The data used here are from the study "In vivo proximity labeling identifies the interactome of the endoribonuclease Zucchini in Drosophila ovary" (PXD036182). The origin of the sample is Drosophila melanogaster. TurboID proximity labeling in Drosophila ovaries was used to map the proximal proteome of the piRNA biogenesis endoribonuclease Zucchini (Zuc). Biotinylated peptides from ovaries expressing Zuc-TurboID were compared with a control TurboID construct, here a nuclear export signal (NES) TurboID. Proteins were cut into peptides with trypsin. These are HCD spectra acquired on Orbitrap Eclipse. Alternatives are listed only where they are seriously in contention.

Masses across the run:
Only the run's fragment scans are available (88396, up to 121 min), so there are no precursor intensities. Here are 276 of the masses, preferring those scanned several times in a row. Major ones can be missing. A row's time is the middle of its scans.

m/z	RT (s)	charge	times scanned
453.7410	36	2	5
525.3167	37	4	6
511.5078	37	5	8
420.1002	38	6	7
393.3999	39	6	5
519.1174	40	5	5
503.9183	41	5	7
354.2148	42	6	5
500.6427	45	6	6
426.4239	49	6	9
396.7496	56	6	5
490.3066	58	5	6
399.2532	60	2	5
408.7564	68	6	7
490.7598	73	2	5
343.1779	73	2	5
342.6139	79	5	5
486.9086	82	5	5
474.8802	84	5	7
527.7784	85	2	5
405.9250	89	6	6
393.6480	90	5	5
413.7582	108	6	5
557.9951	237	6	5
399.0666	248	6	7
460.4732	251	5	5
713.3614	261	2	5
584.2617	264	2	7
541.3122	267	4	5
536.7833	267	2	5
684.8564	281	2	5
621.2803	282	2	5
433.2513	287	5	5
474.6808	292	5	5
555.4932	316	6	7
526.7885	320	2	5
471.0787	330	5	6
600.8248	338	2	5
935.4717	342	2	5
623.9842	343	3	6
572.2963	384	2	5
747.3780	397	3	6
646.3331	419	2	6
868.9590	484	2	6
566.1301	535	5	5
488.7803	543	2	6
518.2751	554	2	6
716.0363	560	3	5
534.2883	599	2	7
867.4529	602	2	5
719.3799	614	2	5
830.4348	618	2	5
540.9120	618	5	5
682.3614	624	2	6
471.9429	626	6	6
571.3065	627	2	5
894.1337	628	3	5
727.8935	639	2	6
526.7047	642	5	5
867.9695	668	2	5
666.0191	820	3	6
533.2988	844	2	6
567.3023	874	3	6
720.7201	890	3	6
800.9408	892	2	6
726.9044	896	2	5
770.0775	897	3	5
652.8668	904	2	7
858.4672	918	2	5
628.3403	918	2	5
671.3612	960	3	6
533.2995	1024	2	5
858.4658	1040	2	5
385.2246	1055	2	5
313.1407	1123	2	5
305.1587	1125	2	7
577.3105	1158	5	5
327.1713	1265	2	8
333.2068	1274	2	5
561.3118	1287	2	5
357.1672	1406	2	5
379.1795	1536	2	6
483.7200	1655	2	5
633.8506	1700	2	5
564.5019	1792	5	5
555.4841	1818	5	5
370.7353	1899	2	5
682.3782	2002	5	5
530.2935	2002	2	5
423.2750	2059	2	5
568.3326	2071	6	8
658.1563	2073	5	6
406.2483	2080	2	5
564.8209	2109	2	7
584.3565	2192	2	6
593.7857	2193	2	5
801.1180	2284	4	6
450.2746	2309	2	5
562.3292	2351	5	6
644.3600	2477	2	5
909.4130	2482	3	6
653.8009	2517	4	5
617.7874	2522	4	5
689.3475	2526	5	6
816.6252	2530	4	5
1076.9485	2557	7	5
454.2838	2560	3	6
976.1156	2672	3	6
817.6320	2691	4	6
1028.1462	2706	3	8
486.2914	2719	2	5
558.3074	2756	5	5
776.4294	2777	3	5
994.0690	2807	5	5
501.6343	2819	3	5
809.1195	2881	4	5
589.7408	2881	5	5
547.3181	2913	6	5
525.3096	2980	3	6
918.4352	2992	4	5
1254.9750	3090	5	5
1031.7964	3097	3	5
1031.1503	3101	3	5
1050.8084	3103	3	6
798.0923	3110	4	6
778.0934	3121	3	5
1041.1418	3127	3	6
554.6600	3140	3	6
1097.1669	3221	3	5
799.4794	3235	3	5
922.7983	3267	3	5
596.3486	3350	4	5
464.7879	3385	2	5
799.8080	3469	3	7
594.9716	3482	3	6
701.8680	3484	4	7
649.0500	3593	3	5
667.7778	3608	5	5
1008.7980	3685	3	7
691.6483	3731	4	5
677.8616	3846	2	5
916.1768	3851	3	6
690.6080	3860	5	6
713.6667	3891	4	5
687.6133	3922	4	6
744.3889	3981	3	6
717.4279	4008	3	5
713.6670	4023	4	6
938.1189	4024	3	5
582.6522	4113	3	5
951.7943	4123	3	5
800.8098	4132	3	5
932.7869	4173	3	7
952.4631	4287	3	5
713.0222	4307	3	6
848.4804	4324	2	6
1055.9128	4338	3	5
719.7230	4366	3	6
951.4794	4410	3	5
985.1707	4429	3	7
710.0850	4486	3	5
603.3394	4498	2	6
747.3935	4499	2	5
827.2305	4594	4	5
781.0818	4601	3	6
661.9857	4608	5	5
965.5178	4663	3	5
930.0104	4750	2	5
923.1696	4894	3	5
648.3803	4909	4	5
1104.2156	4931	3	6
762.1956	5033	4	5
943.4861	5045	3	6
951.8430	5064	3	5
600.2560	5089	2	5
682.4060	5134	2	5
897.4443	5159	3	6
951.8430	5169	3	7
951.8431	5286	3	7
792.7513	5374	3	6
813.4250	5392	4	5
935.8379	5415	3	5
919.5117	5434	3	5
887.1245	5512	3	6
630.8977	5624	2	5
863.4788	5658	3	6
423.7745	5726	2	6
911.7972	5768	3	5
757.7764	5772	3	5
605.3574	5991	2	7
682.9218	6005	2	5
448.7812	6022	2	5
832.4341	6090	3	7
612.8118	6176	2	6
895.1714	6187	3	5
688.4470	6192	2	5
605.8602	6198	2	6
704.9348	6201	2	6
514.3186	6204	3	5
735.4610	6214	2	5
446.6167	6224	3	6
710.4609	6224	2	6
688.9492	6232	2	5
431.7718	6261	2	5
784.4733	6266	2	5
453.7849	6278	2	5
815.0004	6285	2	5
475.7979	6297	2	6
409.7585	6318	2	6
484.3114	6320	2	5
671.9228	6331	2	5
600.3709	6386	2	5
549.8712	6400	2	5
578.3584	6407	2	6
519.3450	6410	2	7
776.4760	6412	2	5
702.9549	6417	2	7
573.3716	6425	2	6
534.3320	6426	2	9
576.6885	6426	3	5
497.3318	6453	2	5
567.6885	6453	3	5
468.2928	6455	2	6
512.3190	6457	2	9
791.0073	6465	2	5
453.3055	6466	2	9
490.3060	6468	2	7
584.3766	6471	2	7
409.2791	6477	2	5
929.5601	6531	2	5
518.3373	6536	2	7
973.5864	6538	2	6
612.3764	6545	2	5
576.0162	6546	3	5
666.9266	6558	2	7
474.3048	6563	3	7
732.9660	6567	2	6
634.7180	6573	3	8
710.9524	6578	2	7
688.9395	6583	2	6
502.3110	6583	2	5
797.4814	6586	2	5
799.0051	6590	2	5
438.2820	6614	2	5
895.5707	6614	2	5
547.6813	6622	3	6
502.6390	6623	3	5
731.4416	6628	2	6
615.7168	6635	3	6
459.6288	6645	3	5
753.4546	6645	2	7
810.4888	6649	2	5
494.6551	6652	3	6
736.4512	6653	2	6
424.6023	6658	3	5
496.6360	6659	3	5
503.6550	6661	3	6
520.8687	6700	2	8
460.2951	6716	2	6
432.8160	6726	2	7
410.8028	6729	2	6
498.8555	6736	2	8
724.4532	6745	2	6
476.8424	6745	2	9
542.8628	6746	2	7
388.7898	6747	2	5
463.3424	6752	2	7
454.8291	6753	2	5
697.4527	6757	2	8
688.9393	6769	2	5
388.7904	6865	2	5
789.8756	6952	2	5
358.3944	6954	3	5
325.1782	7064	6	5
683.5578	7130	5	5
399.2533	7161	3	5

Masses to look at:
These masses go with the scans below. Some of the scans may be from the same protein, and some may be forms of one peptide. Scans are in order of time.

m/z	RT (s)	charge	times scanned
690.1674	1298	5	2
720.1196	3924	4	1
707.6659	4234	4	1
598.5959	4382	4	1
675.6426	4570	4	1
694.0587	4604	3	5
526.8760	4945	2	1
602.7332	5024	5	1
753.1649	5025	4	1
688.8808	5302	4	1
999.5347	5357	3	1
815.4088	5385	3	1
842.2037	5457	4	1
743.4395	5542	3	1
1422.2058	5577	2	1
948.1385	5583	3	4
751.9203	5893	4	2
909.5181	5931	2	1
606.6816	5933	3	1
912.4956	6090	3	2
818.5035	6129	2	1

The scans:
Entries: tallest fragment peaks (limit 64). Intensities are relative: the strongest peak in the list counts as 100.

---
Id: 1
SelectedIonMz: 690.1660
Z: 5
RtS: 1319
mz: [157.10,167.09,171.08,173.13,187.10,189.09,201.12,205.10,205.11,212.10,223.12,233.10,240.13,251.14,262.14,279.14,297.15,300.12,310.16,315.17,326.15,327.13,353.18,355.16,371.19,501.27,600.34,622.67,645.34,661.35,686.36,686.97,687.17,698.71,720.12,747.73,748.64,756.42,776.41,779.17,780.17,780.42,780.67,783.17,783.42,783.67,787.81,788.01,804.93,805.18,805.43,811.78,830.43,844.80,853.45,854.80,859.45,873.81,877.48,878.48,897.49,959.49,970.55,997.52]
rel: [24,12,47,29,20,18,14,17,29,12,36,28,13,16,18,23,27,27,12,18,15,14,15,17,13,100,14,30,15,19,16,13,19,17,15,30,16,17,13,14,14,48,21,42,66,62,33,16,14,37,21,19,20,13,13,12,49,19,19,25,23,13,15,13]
Top hit: none found

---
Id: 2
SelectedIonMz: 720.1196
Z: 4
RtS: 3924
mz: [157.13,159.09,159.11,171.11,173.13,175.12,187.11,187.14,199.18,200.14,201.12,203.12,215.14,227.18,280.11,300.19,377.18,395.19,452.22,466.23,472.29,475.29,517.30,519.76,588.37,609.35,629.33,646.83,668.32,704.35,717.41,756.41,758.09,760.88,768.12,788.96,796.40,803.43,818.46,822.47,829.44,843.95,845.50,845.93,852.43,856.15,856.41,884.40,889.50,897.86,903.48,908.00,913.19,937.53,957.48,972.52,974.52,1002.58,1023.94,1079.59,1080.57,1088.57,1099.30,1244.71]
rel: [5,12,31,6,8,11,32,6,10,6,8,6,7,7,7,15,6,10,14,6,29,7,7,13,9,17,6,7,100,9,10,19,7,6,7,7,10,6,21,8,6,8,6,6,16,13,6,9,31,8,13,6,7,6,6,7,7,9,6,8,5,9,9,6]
Top hit: [Gln->pyro-Glu]-QLSTAGKC[Carbamidomethyl]KVMVAIDGFNAFFHPVTR
Confidence: 99%
Peak identities:
y1 175.12
b4-H2O 395.19
b5-H2O 466.23
y4 472.29
y5 609.35
y11++ 646.83
y12++ 704.35
y6 756.41
y13++ 760.88
y14++ 796.40
y15++ 845.93
y7 903.48
b9 957.48
y8 974.52
y9 1088.57

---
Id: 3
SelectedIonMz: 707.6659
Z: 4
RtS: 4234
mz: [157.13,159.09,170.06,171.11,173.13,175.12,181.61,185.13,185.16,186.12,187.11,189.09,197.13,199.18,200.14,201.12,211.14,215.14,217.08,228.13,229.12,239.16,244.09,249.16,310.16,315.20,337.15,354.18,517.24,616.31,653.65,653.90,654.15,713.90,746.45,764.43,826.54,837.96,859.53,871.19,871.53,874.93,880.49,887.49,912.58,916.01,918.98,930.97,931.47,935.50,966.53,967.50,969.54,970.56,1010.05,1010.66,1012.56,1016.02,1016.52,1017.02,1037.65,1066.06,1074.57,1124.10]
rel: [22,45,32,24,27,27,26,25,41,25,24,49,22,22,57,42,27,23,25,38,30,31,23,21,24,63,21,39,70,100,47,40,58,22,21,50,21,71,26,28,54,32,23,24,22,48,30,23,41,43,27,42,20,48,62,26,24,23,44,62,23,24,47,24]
Top hit: DTPDNLVIHGNLAVLGLLLLKQQSKK
Confidence: 60%
Peak identities:
a2 189.09
b2 217.08
y24++++ 653.65
y24++++ 13C 653.90
y24++++ 13C2 654.15
y6 746.45
y15++ 826.54
y7 859.53
y24+++ 871.19
y24+++ 13C 871.53

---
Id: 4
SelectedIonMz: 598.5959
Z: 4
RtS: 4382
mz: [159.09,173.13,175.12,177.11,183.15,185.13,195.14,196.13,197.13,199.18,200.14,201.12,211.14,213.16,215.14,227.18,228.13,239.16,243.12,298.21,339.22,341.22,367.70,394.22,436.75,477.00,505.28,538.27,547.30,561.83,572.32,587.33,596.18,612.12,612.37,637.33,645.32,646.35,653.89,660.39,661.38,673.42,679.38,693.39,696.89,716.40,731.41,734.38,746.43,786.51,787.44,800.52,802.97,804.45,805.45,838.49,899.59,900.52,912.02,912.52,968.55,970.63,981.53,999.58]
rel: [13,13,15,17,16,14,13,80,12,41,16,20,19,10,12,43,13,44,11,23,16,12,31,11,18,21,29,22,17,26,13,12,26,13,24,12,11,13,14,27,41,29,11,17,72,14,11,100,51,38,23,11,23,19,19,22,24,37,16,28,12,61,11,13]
Top hit: KTEPIFALVAQALHATNVRVGR
Confidence: 99%
Peak identities:
y1 175.12
y5+++ 196.13
b7++ 394.22
y8++ 436.75
y9++ 505.28
y10++ 561.83
y12++ 661.38
y13++ 696.89
b6 716.40
y14++ 746.43
b7 787.44
y15++ 802.97
y16++ 838.49
b8 900.52
y17++ 912.02
y17++ 13C 912.52
y18++ 968.55
b9 999.58

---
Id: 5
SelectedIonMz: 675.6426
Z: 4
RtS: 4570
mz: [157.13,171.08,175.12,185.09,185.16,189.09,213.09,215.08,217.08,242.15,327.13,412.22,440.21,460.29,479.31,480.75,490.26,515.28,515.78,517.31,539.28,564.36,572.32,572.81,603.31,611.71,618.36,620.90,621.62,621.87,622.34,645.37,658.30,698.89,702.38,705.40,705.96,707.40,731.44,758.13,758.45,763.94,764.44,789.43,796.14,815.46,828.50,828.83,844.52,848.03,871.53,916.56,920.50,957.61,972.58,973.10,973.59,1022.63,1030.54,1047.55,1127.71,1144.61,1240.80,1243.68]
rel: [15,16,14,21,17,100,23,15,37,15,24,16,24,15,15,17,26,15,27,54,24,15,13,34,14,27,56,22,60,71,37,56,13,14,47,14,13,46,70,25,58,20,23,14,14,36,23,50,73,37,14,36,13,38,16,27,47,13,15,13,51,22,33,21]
Top hit: DTPDNLVIHGNLAVLGLLLLKQQSK
Confidence: 99%
Peak identities:
a2 189.09
b2 217.08
internal-PDN 327.13
internal-PDNL 440.21
y8++ 479.31
y4 490.26
internal-PDNLV 539.28
y10++ 564.36
y5 618.36
y11++ 620.90
y23++++ 621.62
y23++++ 13C 621.87
y13++ 705.96
y6 731.44
y22+++ 796.14
y23+++ 828.50
y23+++ 13C 828.83
y7 844.52
y16++ 848.03
y17++ 916.56
y8 957.61
y18++ 973.10
y18++ 13C 973.59
y19++ 1022.63
y10 1127.71
y11 1240.80

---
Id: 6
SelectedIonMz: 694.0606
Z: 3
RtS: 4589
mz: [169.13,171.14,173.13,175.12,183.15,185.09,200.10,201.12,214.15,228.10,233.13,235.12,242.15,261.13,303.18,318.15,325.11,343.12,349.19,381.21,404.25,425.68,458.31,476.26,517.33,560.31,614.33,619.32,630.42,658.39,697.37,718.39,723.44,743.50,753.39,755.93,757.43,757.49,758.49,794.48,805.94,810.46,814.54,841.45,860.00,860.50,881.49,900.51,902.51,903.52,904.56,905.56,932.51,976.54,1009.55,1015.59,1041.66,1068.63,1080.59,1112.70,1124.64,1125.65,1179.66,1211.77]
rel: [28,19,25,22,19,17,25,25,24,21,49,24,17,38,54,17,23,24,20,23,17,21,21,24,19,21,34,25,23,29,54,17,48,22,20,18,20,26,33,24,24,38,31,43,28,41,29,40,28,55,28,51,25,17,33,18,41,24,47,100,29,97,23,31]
Top hit: KTEPIFALVAQALHATNVR picked at isotope +1
Confidence: 99%
Peak identities:
y1 175.12
y6++ 349.19
y5 560.31
y6 697.37
y14++ 755.93
y7 810.46
y8 881.49
b8 900.51
y9 1009.55
y10 1080.59
y11 1179.66

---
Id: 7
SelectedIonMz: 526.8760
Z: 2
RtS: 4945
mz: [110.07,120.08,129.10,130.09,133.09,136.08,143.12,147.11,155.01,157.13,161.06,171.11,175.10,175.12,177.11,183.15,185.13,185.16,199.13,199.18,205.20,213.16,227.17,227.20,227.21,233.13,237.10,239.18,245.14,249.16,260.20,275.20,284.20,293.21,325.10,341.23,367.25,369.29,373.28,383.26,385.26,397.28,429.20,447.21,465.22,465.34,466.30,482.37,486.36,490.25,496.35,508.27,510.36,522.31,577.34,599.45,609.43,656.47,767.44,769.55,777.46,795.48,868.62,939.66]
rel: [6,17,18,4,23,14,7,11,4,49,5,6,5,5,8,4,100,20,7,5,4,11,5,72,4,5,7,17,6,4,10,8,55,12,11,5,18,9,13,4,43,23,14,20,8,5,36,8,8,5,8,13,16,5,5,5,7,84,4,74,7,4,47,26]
Top hit: LAVLGLLLLK
Confidence: 99%
Peak identities:
y1-H2O 129.10
y1-NH3 130.09
internal-AV-CO 143.12
y1 147.11
a2 157.13
internal-AV 171.11
b2 185.13
internal-VL-CO 185.16
internal-LL-CO 199.18
internal-VL 213.16
internal-LL 227.17
y2 260.20
b3 284.20
a4 369.29
y3 373.28
internal-VLGL 383.26
b4 397.28
y4 486.36
y5 599.45
y6 656.47
y7 769.55
y8 868.62
y9 939.66

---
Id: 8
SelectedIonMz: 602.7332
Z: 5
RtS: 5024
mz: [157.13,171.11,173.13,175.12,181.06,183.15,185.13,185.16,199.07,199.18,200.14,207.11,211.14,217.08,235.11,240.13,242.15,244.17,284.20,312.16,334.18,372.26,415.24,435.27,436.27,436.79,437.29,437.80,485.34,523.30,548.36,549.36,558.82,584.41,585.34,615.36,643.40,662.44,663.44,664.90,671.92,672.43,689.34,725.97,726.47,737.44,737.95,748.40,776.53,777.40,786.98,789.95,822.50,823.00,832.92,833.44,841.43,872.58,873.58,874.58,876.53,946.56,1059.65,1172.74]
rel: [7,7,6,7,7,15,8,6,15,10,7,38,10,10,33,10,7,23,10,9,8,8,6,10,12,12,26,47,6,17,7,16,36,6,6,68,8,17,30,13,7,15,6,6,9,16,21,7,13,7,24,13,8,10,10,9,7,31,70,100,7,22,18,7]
Top hit: EKQTTYTALKGAFNQVLAVLTRVSQDK
Confidence: 60%
Peak identities:
b2-H2O 240.13
y9++ 523.30
y10++ 558.82
y11++ 615.36
y12++ 664.90
b14++ 777.40
b15-NH3++ 832.92
b15++ 841.43

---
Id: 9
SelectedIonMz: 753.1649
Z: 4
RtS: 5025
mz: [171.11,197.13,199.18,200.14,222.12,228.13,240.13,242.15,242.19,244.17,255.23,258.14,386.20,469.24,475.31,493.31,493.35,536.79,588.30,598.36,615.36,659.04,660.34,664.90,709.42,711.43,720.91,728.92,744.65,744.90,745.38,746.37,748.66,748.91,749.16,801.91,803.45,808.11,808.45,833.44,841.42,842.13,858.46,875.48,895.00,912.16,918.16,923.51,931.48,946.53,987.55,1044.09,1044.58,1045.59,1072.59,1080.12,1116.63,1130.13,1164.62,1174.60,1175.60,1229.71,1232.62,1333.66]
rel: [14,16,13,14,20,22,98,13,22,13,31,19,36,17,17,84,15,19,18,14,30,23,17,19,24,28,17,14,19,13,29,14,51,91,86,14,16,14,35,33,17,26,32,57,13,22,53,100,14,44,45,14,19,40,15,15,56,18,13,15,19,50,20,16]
Top hit: EKQTTYTALKGAFNQVLAVLTRVSQDK
Confidence: 99%
Peak identities:
internal-AV 171.11
internal-QV-CO 200.14
internal-QV 228.13
b2-H2O 240.13
internal-LK 242.19
b2 258.14
b3 386.20
b4-H2O 469.24
y11++ 615.36
y12++ 664.90
y13++ 728.92
precursor-H2O++++ 748.66
precursor-NH3++++ 748.91
precursor-NH3++++ 13C 749.16
y22+++ 808.11
y22+++ 13C 808.45
y7 833.44
b15++ 841.42
y24+++ 875.48
y16++ 895.00
y25+++ 918.16
y17++ 923.51
y8 946.53
y18++ 987.55
y19++ 1044.09
y9 1045.59
y10 1116.63
y21++ 1130.13
b10 1164.62
y11 1229.71

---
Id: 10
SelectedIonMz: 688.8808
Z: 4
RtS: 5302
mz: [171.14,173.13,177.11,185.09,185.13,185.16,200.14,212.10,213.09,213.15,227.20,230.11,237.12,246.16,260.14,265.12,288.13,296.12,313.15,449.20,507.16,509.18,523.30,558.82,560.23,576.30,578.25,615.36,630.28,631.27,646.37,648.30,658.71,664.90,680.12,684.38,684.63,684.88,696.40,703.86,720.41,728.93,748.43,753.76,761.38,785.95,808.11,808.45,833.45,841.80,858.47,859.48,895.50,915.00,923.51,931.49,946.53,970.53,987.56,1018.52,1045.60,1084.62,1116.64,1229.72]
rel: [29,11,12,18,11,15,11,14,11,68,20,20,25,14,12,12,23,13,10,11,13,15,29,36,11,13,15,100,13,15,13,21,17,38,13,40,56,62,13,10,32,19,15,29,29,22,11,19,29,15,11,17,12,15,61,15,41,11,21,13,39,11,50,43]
Relative to scan 9, this peptide measures about 257.14 Da lighter. The peaks in common include scan 9's y10, y11, y11++, y12++, y13++, y17++, y18++ and y22+++.
Top hit: QTTYTALKGAFNQVLAVLTRVSQDK
Confidence: 99%
Peak identities:
internal-AL 185.13
b2-H2O 212.10
b2-NH3 213.09
b2 230.11
internal-TY-CO 237.12
internal-TY 265.12
b3-H2O 313.15
y9++ 523.30
y10++ 558.82
y5 576.30
b5-NH3 578.25
y11++ 615.36
b6-H2O 648.30
y18+++ 658.71
y12++ 664.90
precursor-H2O++++ 684.38
precursor-NH3++++ 684.63
precursor-NH3++++ 13C 684.88
y19+++ 696.40
b13-H2O++ 703.86
y13-NH3++ 720.41
y13++ 728.93
y21+++ 753.76
b7-H2O 761.38
y14++ 785.95
y22+++ 808.11
y22+++ 13C 808.45
y7 833.45
y23+++ 841.80
y15++ 859.48
y17-NH3++ 915.00
y17++ 923.51
y8 946.53
y18++ 987.56
b10-NH3 1018.52
y9 1045.60
y10 1116.64
y11 1229.72

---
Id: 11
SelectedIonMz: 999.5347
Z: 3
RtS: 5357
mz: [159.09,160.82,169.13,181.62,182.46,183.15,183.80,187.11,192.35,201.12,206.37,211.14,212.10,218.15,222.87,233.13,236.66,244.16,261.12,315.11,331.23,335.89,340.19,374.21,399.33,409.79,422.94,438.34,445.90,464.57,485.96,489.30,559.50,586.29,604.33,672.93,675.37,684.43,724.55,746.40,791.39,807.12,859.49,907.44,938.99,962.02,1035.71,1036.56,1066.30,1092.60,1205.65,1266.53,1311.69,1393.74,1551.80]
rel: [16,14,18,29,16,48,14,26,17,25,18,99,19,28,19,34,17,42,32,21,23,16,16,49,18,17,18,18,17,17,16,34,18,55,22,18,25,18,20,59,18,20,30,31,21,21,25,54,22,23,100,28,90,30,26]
Top hit: LPYPDPELPMRVTQSVEAILAADSAIAK picked at isotope +1
Confidence: 90%
Peak identities:
a2 183.15
internal-SV 187.11
y2-NH3 201.12
b2 211.14
y2 218.15
internal-PY-CO 233.13
internal-PY 261.12
y3 331.23
internal-PEL 340.19
b3 374.21
y5 489.30
b5 586.29
y6 604.33
y7 675.37
y8 746.40
y9 859.49
y21++ 1092.60
y23++ 1205.65
y25++ 1311.69

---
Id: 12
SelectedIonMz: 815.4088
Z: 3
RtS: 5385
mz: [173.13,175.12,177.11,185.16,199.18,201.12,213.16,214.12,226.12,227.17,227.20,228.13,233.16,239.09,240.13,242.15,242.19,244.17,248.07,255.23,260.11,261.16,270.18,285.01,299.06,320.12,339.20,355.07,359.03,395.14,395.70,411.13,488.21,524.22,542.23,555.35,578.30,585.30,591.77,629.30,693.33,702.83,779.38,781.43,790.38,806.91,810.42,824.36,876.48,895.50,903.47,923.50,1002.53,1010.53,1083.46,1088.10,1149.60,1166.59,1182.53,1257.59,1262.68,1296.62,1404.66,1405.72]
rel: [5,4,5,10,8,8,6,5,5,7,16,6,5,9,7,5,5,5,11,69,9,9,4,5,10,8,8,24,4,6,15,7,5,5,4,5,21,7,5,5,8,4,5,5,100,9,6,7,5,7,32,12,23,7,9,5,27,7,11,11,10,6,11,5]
Top hit: SC[Carbamidomethyl]YINSVMQVLFVIPDFQQR
Confidence: 99%
Peak identities:
y1 175.12
internal-VL-CO 185.16
internal-VL 213.16
internal-IN 228.13
internal-LF-CO 233.16
b2 248.07
internal-MQ 260.11
internal-LF 261.16
y6++ 395.70
b3 411.13
internal-PDFQ 488.21
b4 524.22
y4 578.30
y5 693.33
y6 790.38
b7 824.36
y7 903.47
y8 1002.53
b9 1083.46
y9 1149.60
b10 1182.53
y10 1262.68

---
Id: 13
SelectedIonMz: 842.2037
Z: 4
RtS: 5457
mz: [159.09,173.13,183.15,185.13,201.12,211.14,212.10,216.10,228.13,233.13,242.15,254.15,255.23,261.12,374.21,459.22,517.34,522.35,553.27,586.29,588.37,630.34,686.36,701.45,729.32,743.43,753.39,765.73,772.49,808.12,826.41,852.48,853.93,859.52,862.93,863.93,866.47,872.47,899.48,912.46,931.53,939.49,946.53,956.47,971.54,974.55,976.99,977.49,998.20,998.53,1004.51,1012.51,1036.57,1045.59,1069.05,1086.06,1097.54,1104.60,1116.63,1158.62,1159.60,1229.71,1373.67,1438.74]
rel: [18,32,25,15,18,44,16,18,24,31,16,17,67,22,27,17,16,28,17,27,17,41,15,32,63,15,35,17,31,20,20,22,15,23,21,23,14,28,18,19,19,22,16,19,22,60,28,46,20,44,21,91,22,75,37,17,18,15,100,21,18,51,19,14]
Top hit: LPYPDPELPMRVTQSVEAILAADSAIAKLEK
Confidence: 99%
Peak identities:
internal-VT-CO 173.13
a2 183.15
internal-AI 185.13
internal-VT 201.12
b2 211.14
internal-QS 216.10
internal-PY-CO 233.13
internal-PY 261.12
b3 374.21
y4 517.34
b5 586.29
y5 588.37
y6 701.45
y7 772.49
b15-H2O++ 853.93
y8 859.52
b15++ 862.93
b16++ 912.46
y9 974.55
b17++ 976.99
b17++ 13C 977.49
y28+++ 998.20
y28+++ 13C 998.53
b9-H2O 1004.51
b18++ 1012.51
y10 1045.59
b19++ 1069.05
y11 1116.63
y12 1229.71

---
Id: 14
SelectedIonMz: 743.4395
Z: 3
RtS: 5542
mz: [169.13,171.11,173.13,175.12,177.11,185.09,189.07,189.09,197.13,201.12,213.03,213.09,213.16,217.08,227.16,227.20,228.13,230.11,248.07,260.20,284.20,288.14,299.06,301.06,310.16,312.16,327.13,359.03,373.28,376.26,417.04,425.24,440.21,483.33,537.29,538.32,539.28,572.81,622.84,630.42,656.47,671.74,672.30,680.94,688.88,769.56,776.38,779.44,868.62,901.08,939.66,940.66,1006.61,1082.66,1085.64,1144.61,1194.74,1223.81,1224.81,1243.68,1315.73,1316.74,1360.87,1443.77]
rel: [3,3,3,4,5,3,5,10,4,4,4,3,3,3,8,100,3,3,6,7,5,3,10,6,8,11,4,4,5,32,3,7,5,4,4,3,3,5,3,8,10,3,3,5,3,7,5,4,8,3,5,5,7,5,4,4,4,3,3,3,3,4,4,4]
Compared with scan 5, this peptide measures about 471.24 Da lighter. Shared peaks include that scan's b2. Moved by the same mass, divided by the ion's charge: that scan's y6 to 260.20 (y2 here), y7 to 373.28 (y3 here), y10 to 656.47 (y6 here), y11 to 769.56 (y7 here), y17++ to 680.94 (y13++ here).
Top hit: DTPDNLVIHGNLAVLGLLLLK
Confidence: 90%
Peak identities:
a2 189.09
b2 217.08
y2 260.20
y3 373.28
y6 656.47
y13++ 680.94
y7 769.56
y8 868.62
y9 939.66
y9 13C 940.66
y19++ 1006.61
y12 1223.81
y12 13C 1224.81
y13 1360.87

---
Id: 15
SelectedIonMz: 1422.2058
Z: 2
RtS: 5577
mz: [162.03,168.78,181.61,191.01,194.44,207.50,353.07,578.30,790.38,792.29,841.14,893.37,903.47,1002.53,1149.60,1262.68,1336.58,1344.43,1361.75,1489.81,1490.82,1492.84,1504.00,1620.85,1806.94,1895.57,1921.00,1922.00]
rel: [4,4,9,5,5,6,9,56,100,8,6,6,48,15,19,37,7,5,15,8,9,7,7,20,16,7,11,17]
Top hit: NLGNSC[Carbamidomethyl]YINSVMQVLFVIPDFQQR picked at isotope +1
Confidence: 90%
Peak identities:
y4 578.30
y6 790.38
b7-NH3 792.29
y7 903.47
y8 1002.53
y9 1149.60
y10 1262.68
y11 1361.75
y12 1489.81
y12 13C 1490.82
y13 1620.85
y15 1806.94
y16 1921.00
y16 13C 1922.00

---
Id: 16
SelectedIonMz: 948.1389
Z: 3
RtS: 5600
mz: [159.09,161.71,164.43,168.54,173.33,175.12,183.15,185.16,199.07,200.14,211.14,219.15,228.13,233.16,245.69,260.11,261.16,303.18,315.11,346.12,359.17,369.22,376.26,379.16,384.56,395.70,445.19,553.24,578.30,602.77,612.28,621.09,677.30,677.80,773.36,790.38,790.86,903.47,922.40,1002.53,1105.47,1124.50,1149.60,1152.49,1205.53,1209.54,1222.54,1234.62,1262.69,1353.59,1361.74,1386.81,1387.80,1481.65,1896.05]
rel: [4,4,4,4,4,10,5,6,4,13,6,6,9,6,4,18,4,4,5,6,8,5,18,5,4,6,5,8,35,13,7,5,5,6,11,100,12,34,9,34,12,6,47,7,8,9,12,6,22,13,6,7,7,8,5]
Relative to scan 12, the neutral mass is about 398.19 Da heavier. Recurring here: that scan's y1, y4, y6, y6++, y7, y8, y9 and y10. Moved by the same mass: scan 12's b4 to 922.40 (b8 here), b7 to 1222.54 (b11 here), b9 to 1481.65 (b13 here).
Top hit: NLGNSC[Carbamidomethyl]YINSVMQVLFVIPDFQQR
Confidence: 99%
Peak identities:
y1 175.12
internal-IP-CO 183.15
a2 200.14
internal-IP 211.14
b2 228.13
internal-LF-CO 233.16
internal-MQ 260.11
internal-LF 261.16
y2 303.18
internal-VMQ 359.17
y6++ 395.70
y4 578.30
y6-NH3 773.36
y6 790.38
y7 903.47
b8 922.40
y8 1002.53
b10-H2O 1105.47
y9 1149.60
b11-NH3 1205.53
b11 1222.54
y10 1262.69
b12 1353.59
b13 1481.65

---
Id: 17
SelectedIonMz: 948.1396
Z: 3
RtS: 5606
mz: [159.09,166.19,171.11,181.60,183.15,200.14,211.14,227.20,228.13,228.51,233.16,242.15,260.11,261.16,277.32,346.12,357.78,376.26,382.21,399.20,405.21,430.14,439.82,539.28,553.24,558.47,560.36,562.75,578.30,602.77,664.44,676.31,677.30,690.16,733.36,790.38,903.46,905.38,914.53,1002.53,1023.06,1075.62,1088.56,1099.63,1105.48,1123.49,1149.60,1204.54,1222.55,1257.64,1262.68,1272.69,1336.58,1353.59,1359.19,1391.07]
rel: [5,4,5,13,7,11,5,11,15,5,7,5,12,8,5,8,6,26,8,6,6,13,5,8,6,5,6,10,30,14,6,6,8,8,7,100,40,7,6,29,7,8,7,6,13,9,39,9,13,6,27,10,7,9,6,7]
The same precursor as scan 16 and at about the same time. The peaks in common include scan 16's b11, b12, y4, y6, y7, y8, y9 and y10.
Top hit: NLGNSC[Carbamidomethyl]YINSVMQVLFVIPDFQQR
Confidence: 90%
Peak identities:
internal-LG 171.11
internal-IP-CO 183.15
a2 200.14
internal-IP 211.14
b2 228.13
internal-LF-CO 233.16
internal-MQ 260.11
internal-LF 261.16
b4 399.20
y4 578.30
y5-NH3 676.31
y6 790.38
y7 903.46
b8-NH3 905.38
y8 1002.53
b10-H2O 1105.48
b10 1123.49
y9 1149.60
b11-H2O 1204.54
b11 1222.55
y10 1262.68
b12 1353.59

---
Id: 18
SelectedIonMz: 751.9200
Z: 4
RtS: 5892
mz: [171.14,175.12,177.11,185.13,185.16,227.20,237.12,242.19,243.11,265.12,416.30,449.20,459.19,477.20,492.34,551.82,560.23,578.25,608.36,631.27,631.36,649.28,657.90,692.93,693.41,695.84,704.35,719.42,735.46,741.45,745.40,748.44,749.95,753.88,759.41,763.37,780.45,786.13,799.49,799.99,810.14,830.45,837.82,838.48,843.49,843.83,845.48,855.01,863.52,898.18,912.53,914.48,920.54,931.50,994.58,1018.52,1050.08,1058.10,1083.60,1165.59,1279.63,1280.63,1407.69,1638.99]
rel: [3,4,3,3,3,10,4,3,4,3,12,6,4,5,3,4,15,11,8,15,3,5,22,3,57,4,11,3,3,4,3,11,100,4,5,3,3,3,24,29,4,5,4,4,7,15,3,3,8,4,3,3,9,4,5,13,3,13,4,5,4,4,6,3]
Top hit: [Gln->pyro-Glu]-QTTYTALKGAFNQVLAVLTRVSQDKIR
Confidence: 99%
Peak identities:
y1 175.12
internal-AL 185.13
internal-TY-CO 237.12
internal-LK 242.19
internal-NQ 243.11
internal-TY 265.12
y3 416.30
a4 449.20
b4-H2O 459.19
b4 477.20
y9++ 551.82
b5-H2O 560.23
b5 578.25
y10++ 608.36
b6-H2O 631.27
b6 649.28
y11++ 657.90
y12++ 693.41
b13-NH3++ 695.84
b13++ 704.35
y13-NH3++ 741.45
y20+++ 748.44
y13++ 749.95
b14++ 753.88
y21+++ 786.13
y14++ 799.49
y14++ 13C 799.99
y23+++ 843.49
y23+++ 13C 843.83
y7 845.48
y15-NH3++ 855.01
y15++ 863.52
y16++ 920.54
b10 1018.52
y19++ 1058.10
b11 1165.59
b12 1279.63
b12 13C 1280.63
b13 1407.69

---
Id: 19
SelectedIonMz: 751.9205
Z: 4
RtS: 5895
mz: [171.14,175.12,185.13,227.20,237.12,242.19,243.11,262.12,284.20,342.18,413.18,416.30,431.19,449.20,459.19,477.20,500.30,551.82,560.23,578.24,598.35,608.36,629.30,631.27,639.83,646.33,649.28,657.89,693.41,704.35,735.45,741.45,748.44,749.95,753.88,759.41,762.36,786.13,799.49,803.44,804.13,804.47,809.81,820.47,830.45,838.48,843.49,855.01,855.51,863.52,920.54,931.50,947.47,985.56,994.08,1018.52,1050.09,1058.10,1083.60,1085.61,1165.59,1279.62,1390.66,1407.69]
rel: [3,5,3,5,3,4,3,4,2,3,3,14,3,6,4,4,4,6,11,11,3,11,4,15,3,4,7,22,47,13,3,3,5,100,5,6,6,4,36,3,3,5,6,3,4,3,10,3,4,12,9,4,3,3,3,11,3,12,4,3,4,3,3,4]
Same precursor as scan 18 and at about the same time. Shared peaks include that scan's y13++, y14++, y15++, y16++, y19++, y20+++, y21+++ and y23+++.
Top hit: [Gln->pyro-Glu]-QTTYTALKGAFNQVLAVLTRVSQDKIR
Confidence: 99%
Peak identities:
y1 175.12
internal-AL 185.13
internal-LK 242.19
internal-NQ 243.11
internal-FN 262.12
internal-VLA 284.20
internal-NQV 342.18
y3 416.30
a4 449.20
b4-H2O 459.19
b4 477.20
y13+++ 500.30
y9++ 551.82
b5-H2O 560.23
b5 578.24
y10++ 608.36
b6-H2O 631.27
b6 649.28
y11++ 657.89
y12++ 693.41
b13++ 704.35
y13-NH3++ 741.45
y20+++ 748.44
y13++ 749.95
b14++ 753.88
b7 762.36
y21+++ 786.13
y14++ 799.49
y22+++ 809.81
y23+++ 843.49
y15-NH3++ 855.01
y15-NH3++ 13C 855.51
y15++ 863.52
y16++ 920.54
b9 947.47
y17-NH3++ 985.56
y17++ 994.08
b10 1018.52
y19++ 1058.10
y9-NH3 1085.61
b11 1165.59
b12 1279.62
b13-NH3 1390.66
b13 1407.69

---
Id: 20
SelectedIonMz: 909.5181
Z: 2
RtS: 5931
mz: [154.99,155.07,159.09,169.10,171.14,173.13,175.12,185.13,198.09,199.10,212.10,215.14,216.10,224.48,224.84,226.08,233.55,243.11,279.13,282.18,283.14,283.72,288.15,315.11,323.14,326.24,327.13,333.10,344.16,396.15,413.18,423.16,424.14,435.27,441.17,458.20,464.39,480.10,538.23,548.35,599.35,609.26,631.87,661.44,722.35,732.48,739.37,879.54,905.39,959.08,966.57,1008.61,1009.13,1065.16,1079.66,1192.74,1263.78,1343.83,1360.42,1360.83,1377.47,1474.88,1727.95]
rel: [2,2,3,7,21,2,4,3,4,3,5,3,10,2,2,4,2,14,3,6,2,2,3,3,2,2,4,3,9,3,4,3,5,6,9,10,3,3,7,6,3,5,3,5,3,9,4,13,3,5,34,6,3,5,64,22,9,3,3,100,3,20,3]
Top hit: TNQNPAILSFAILFLR
Confidence: 98%
Peak identities:
internal-PA 169.10
y1 175.12
internal-AI 185.13
b2-H2O 198.09
internal-NP 212.10
b2 216.10
internal-NQ 243.11
internal-PAI 282.18
internal-NPA 283.14
b3-NH3 327.13
b3 344.16
y3 435.27
b4-NH3 441.17
b4 458.20
b5-NH3 538.23
y4 548.35
b6-NH3 609.26
y5 661.44
b7-NH3 722.35
y6 732.48
b7 739.37
y7 879.54
y8 966.57
y9 1079.66
y10 1192.74
y11 1263.78
y12 1360.83
y13 1474.88

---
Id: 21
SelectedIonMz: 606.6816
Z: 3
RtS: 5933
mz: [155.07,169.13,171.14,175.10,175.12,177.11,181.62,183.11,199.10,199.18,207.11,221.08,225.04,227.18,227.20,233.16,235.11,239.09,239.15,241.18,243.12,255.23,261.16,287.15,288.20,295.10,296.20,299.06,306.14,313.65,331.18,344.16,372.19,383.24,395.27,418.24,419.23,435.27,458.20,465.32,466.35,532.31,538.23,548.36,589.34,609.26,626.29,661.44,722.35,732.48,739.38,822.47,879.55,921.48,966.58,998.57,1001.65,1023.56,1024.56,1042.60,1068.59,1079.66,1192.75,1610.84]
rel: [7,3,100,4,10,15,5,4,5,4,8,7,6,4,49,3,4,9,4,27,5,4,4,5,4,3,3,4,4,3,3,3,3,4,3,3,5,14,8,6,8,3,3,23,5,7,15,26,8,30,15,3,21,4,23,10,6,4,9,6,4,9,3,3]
Same neutral mass as scan 20, at another charge and at about the same time. Shared peaks include scan 20's y3, y4, y5, y6, y7, y8, y9 and y10.
Top hit: TNQNPAILSFAILFLR
Confidence: 99%
Peak identities:
y1 175.12
y2 288.20
internal-SFA 306.14
b3 344.16
internal-PAIL 395.27
y3-NH3 418.24
internal-LSFA 419.23
y3 435.27
b4 458.20
b5-NH3 538.23
y4 548.36
b6-NH3 609.26
b6 626.29
y5 661.44
b7-NH3 722.35
y6 732.48
b7 739.38
y7 879.55
b9-H2O 921.48
y8 966.58
y9 1079.66
y10 1192.75

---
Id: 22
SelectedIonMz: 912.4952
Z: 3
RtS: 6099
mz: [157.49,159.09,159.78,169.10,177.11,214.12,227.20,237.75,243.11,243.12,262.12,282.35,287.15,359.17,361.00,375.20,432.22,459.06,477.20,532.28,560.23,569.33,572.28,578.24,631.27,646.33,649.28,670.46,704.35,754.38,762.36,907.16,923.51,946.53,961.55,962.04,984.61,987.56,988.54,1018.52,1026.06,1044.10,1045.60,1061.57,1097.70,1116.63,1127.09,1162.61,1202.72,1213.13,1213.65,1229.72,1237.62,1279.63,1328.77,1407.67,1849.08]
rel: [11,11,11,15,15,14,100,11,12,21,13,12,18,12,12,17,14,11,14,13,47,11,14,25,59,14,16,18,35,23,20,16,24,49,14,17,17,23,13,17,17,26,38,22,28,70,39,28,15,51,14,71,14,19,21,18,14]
Relative to scan 10, the neutral mass is about 17.03 Da lighter. Shared peaks include that scan's y8, y9, y10, y11, y17++ and y18++.
Top hit: [Gln->pyro-Glu]-QTTYTALKGAFNQVLAVLTRVSQDK
Confidence: 99%
Peak identities:
internal-NQ 243.11
internal-FN 262.12
b4 477.20
b5-H2O 560.23
b5 578.24
b6-H2O 631.27
b6 649.28
b13++ 704.35
b7 762.36
y17++ 923.51
y8 946.53
y18++ 987.56
b10 1018.52
y19++ 1044.10
y9 1045.60
y10 1116.63
y11 1229.72
b12 1279.63

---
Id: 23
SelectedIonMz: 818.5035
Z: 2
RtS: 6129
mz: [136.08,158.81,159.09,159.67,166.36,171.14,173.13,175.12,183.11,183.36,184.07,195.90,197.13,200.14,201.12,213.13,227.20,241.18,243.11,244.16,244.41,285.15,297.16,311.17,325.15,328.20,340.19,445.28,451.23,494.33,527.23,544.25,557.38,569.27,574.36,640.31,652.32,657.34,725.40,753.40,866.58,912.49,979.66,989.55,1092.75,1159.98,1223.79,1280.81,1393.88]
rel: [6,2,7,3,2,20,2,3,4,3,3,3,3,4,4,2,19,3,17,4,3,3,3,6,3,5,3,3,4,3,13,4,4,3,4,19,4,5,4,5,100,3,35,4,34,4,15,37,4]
Top hit: AGNLGMLIPVIAVLVR
Confidence: 99%
Peak identities:
y1 175.12
internal-PV 197.13
b3 243.11
internal-GNL 285.15
b6-NH3 527.23
b6 544.25
y5 557.38
b7-NH3 640.31
b7 657.34
b8-NH3 753.40
y8 866.58
y9 979.66
y10 1092.75
y11 1223.79
y12 1280.81
y13 1393.88

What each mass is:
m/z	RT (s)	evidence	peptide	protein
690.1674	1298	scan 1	not assigned	-
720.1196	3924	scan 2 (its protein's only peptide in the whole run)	[Gln->pyro-Glu]-QLSTAGKC[Carbamidomethyl]KVMVAIDGFNAFFHPVTR	mRpS29 (rests on one peptide)
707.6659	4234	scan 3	DTPDNLVIHGNLAVLGLLLLKQQSKK (uncertain)	Neurochondrin, if the peptide is right
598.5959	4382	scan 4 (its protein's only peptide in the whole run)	KTEPIFALVAQALHATNVRVGR	Tmx3 (rests on one peptide)
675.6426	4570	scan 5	DTPDNLVIHGNLAVLGLLLLKQQSK	Neurochondrin
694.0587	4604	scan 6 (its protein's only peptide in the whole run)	KTEPIFALVAQALHATNVR picked at isotope +1	Tmx3 (rests on one peptide)
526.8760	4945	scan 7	LAVLGLLLLK	Neurochondrin
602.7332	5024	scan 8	EKQTTYTALKGAFNQVLAVLTRVSQDK (uncertain)	Neurochondrin, if the peptide is right
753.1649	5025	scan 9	EKQTTYTALKGAFNQVLAVLTRVSQDK	Neurochondrin
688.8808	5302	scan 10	QTTYTALKGAFNQVLAVLTRVSQDK	Neurochondrin
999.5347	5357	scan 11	LPYPDPELPMRVTQSVEAILAADSAIAK picked at isotope +1	Usp5
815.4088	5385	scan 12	SC[Carbamidomethyl]YINSVMQVLFVIPDFQQR	Usp5
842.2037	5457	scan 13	LPYPDPELPMRVTQSVEAILAADSAIAKLEK	Usp5
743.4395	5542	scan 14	DTPDNLVIHGNLAVLGLLLLK	Neurochondrin
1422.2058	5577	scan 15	NLGNSC[Carbamidomethyl]YINSVMQVLFVIPDFQQR picked at isotope +1	Usp5
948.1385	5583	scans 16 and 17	NLGNSC[Carbamidomethyl]YINSVMQVLFVIPDFQQR	Usp5
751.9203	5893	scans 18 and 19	[Gln->pyro-Glu]-QTTYTALKGAFNQVLAVLTRVSQDKIR	Neurochondrin
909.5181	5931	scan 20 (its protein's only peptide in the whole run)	TNQNPAILSFAILFLR	Duox (rests on one peptide)
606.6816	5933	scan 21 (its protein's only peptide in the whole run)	TNQNPAILSFAILFLR	Duox (rests on one peptide)
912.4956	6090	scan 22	[Gln->pyro-Glu]-QTTYTALKGAFNQVLAVLTRVSQDK	Neurochondrin
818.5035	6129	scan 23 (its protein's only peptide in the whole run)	AGNLGMLIPVIAVLVR	Pi4KIIIalpha (rests on one peptide)

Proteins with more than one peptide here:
- Scans 4 and 6: 2 peptides of LD24073p (Tmx3, Q961B9). These scans cover residues 58-79 of its 430 residues.
- Scans 5, 7, 9, 10, 14, 18, 19 and 22: 6 peptides of Neurochondrin homolog (Neurochondrin, Q9VI25). These scans cover residues 341-369 and 555-579 of its 723 residues. Scans 3 and 8 may belong here too.
- Scans 11, 12, 13, 15, 16 and 17: 4 peptides of Ubiquitin carboxyl-terminal hydrolase (Usp5, Q9VZU7). These scans cover residues 137-167 and 336-359 of its 827 residues.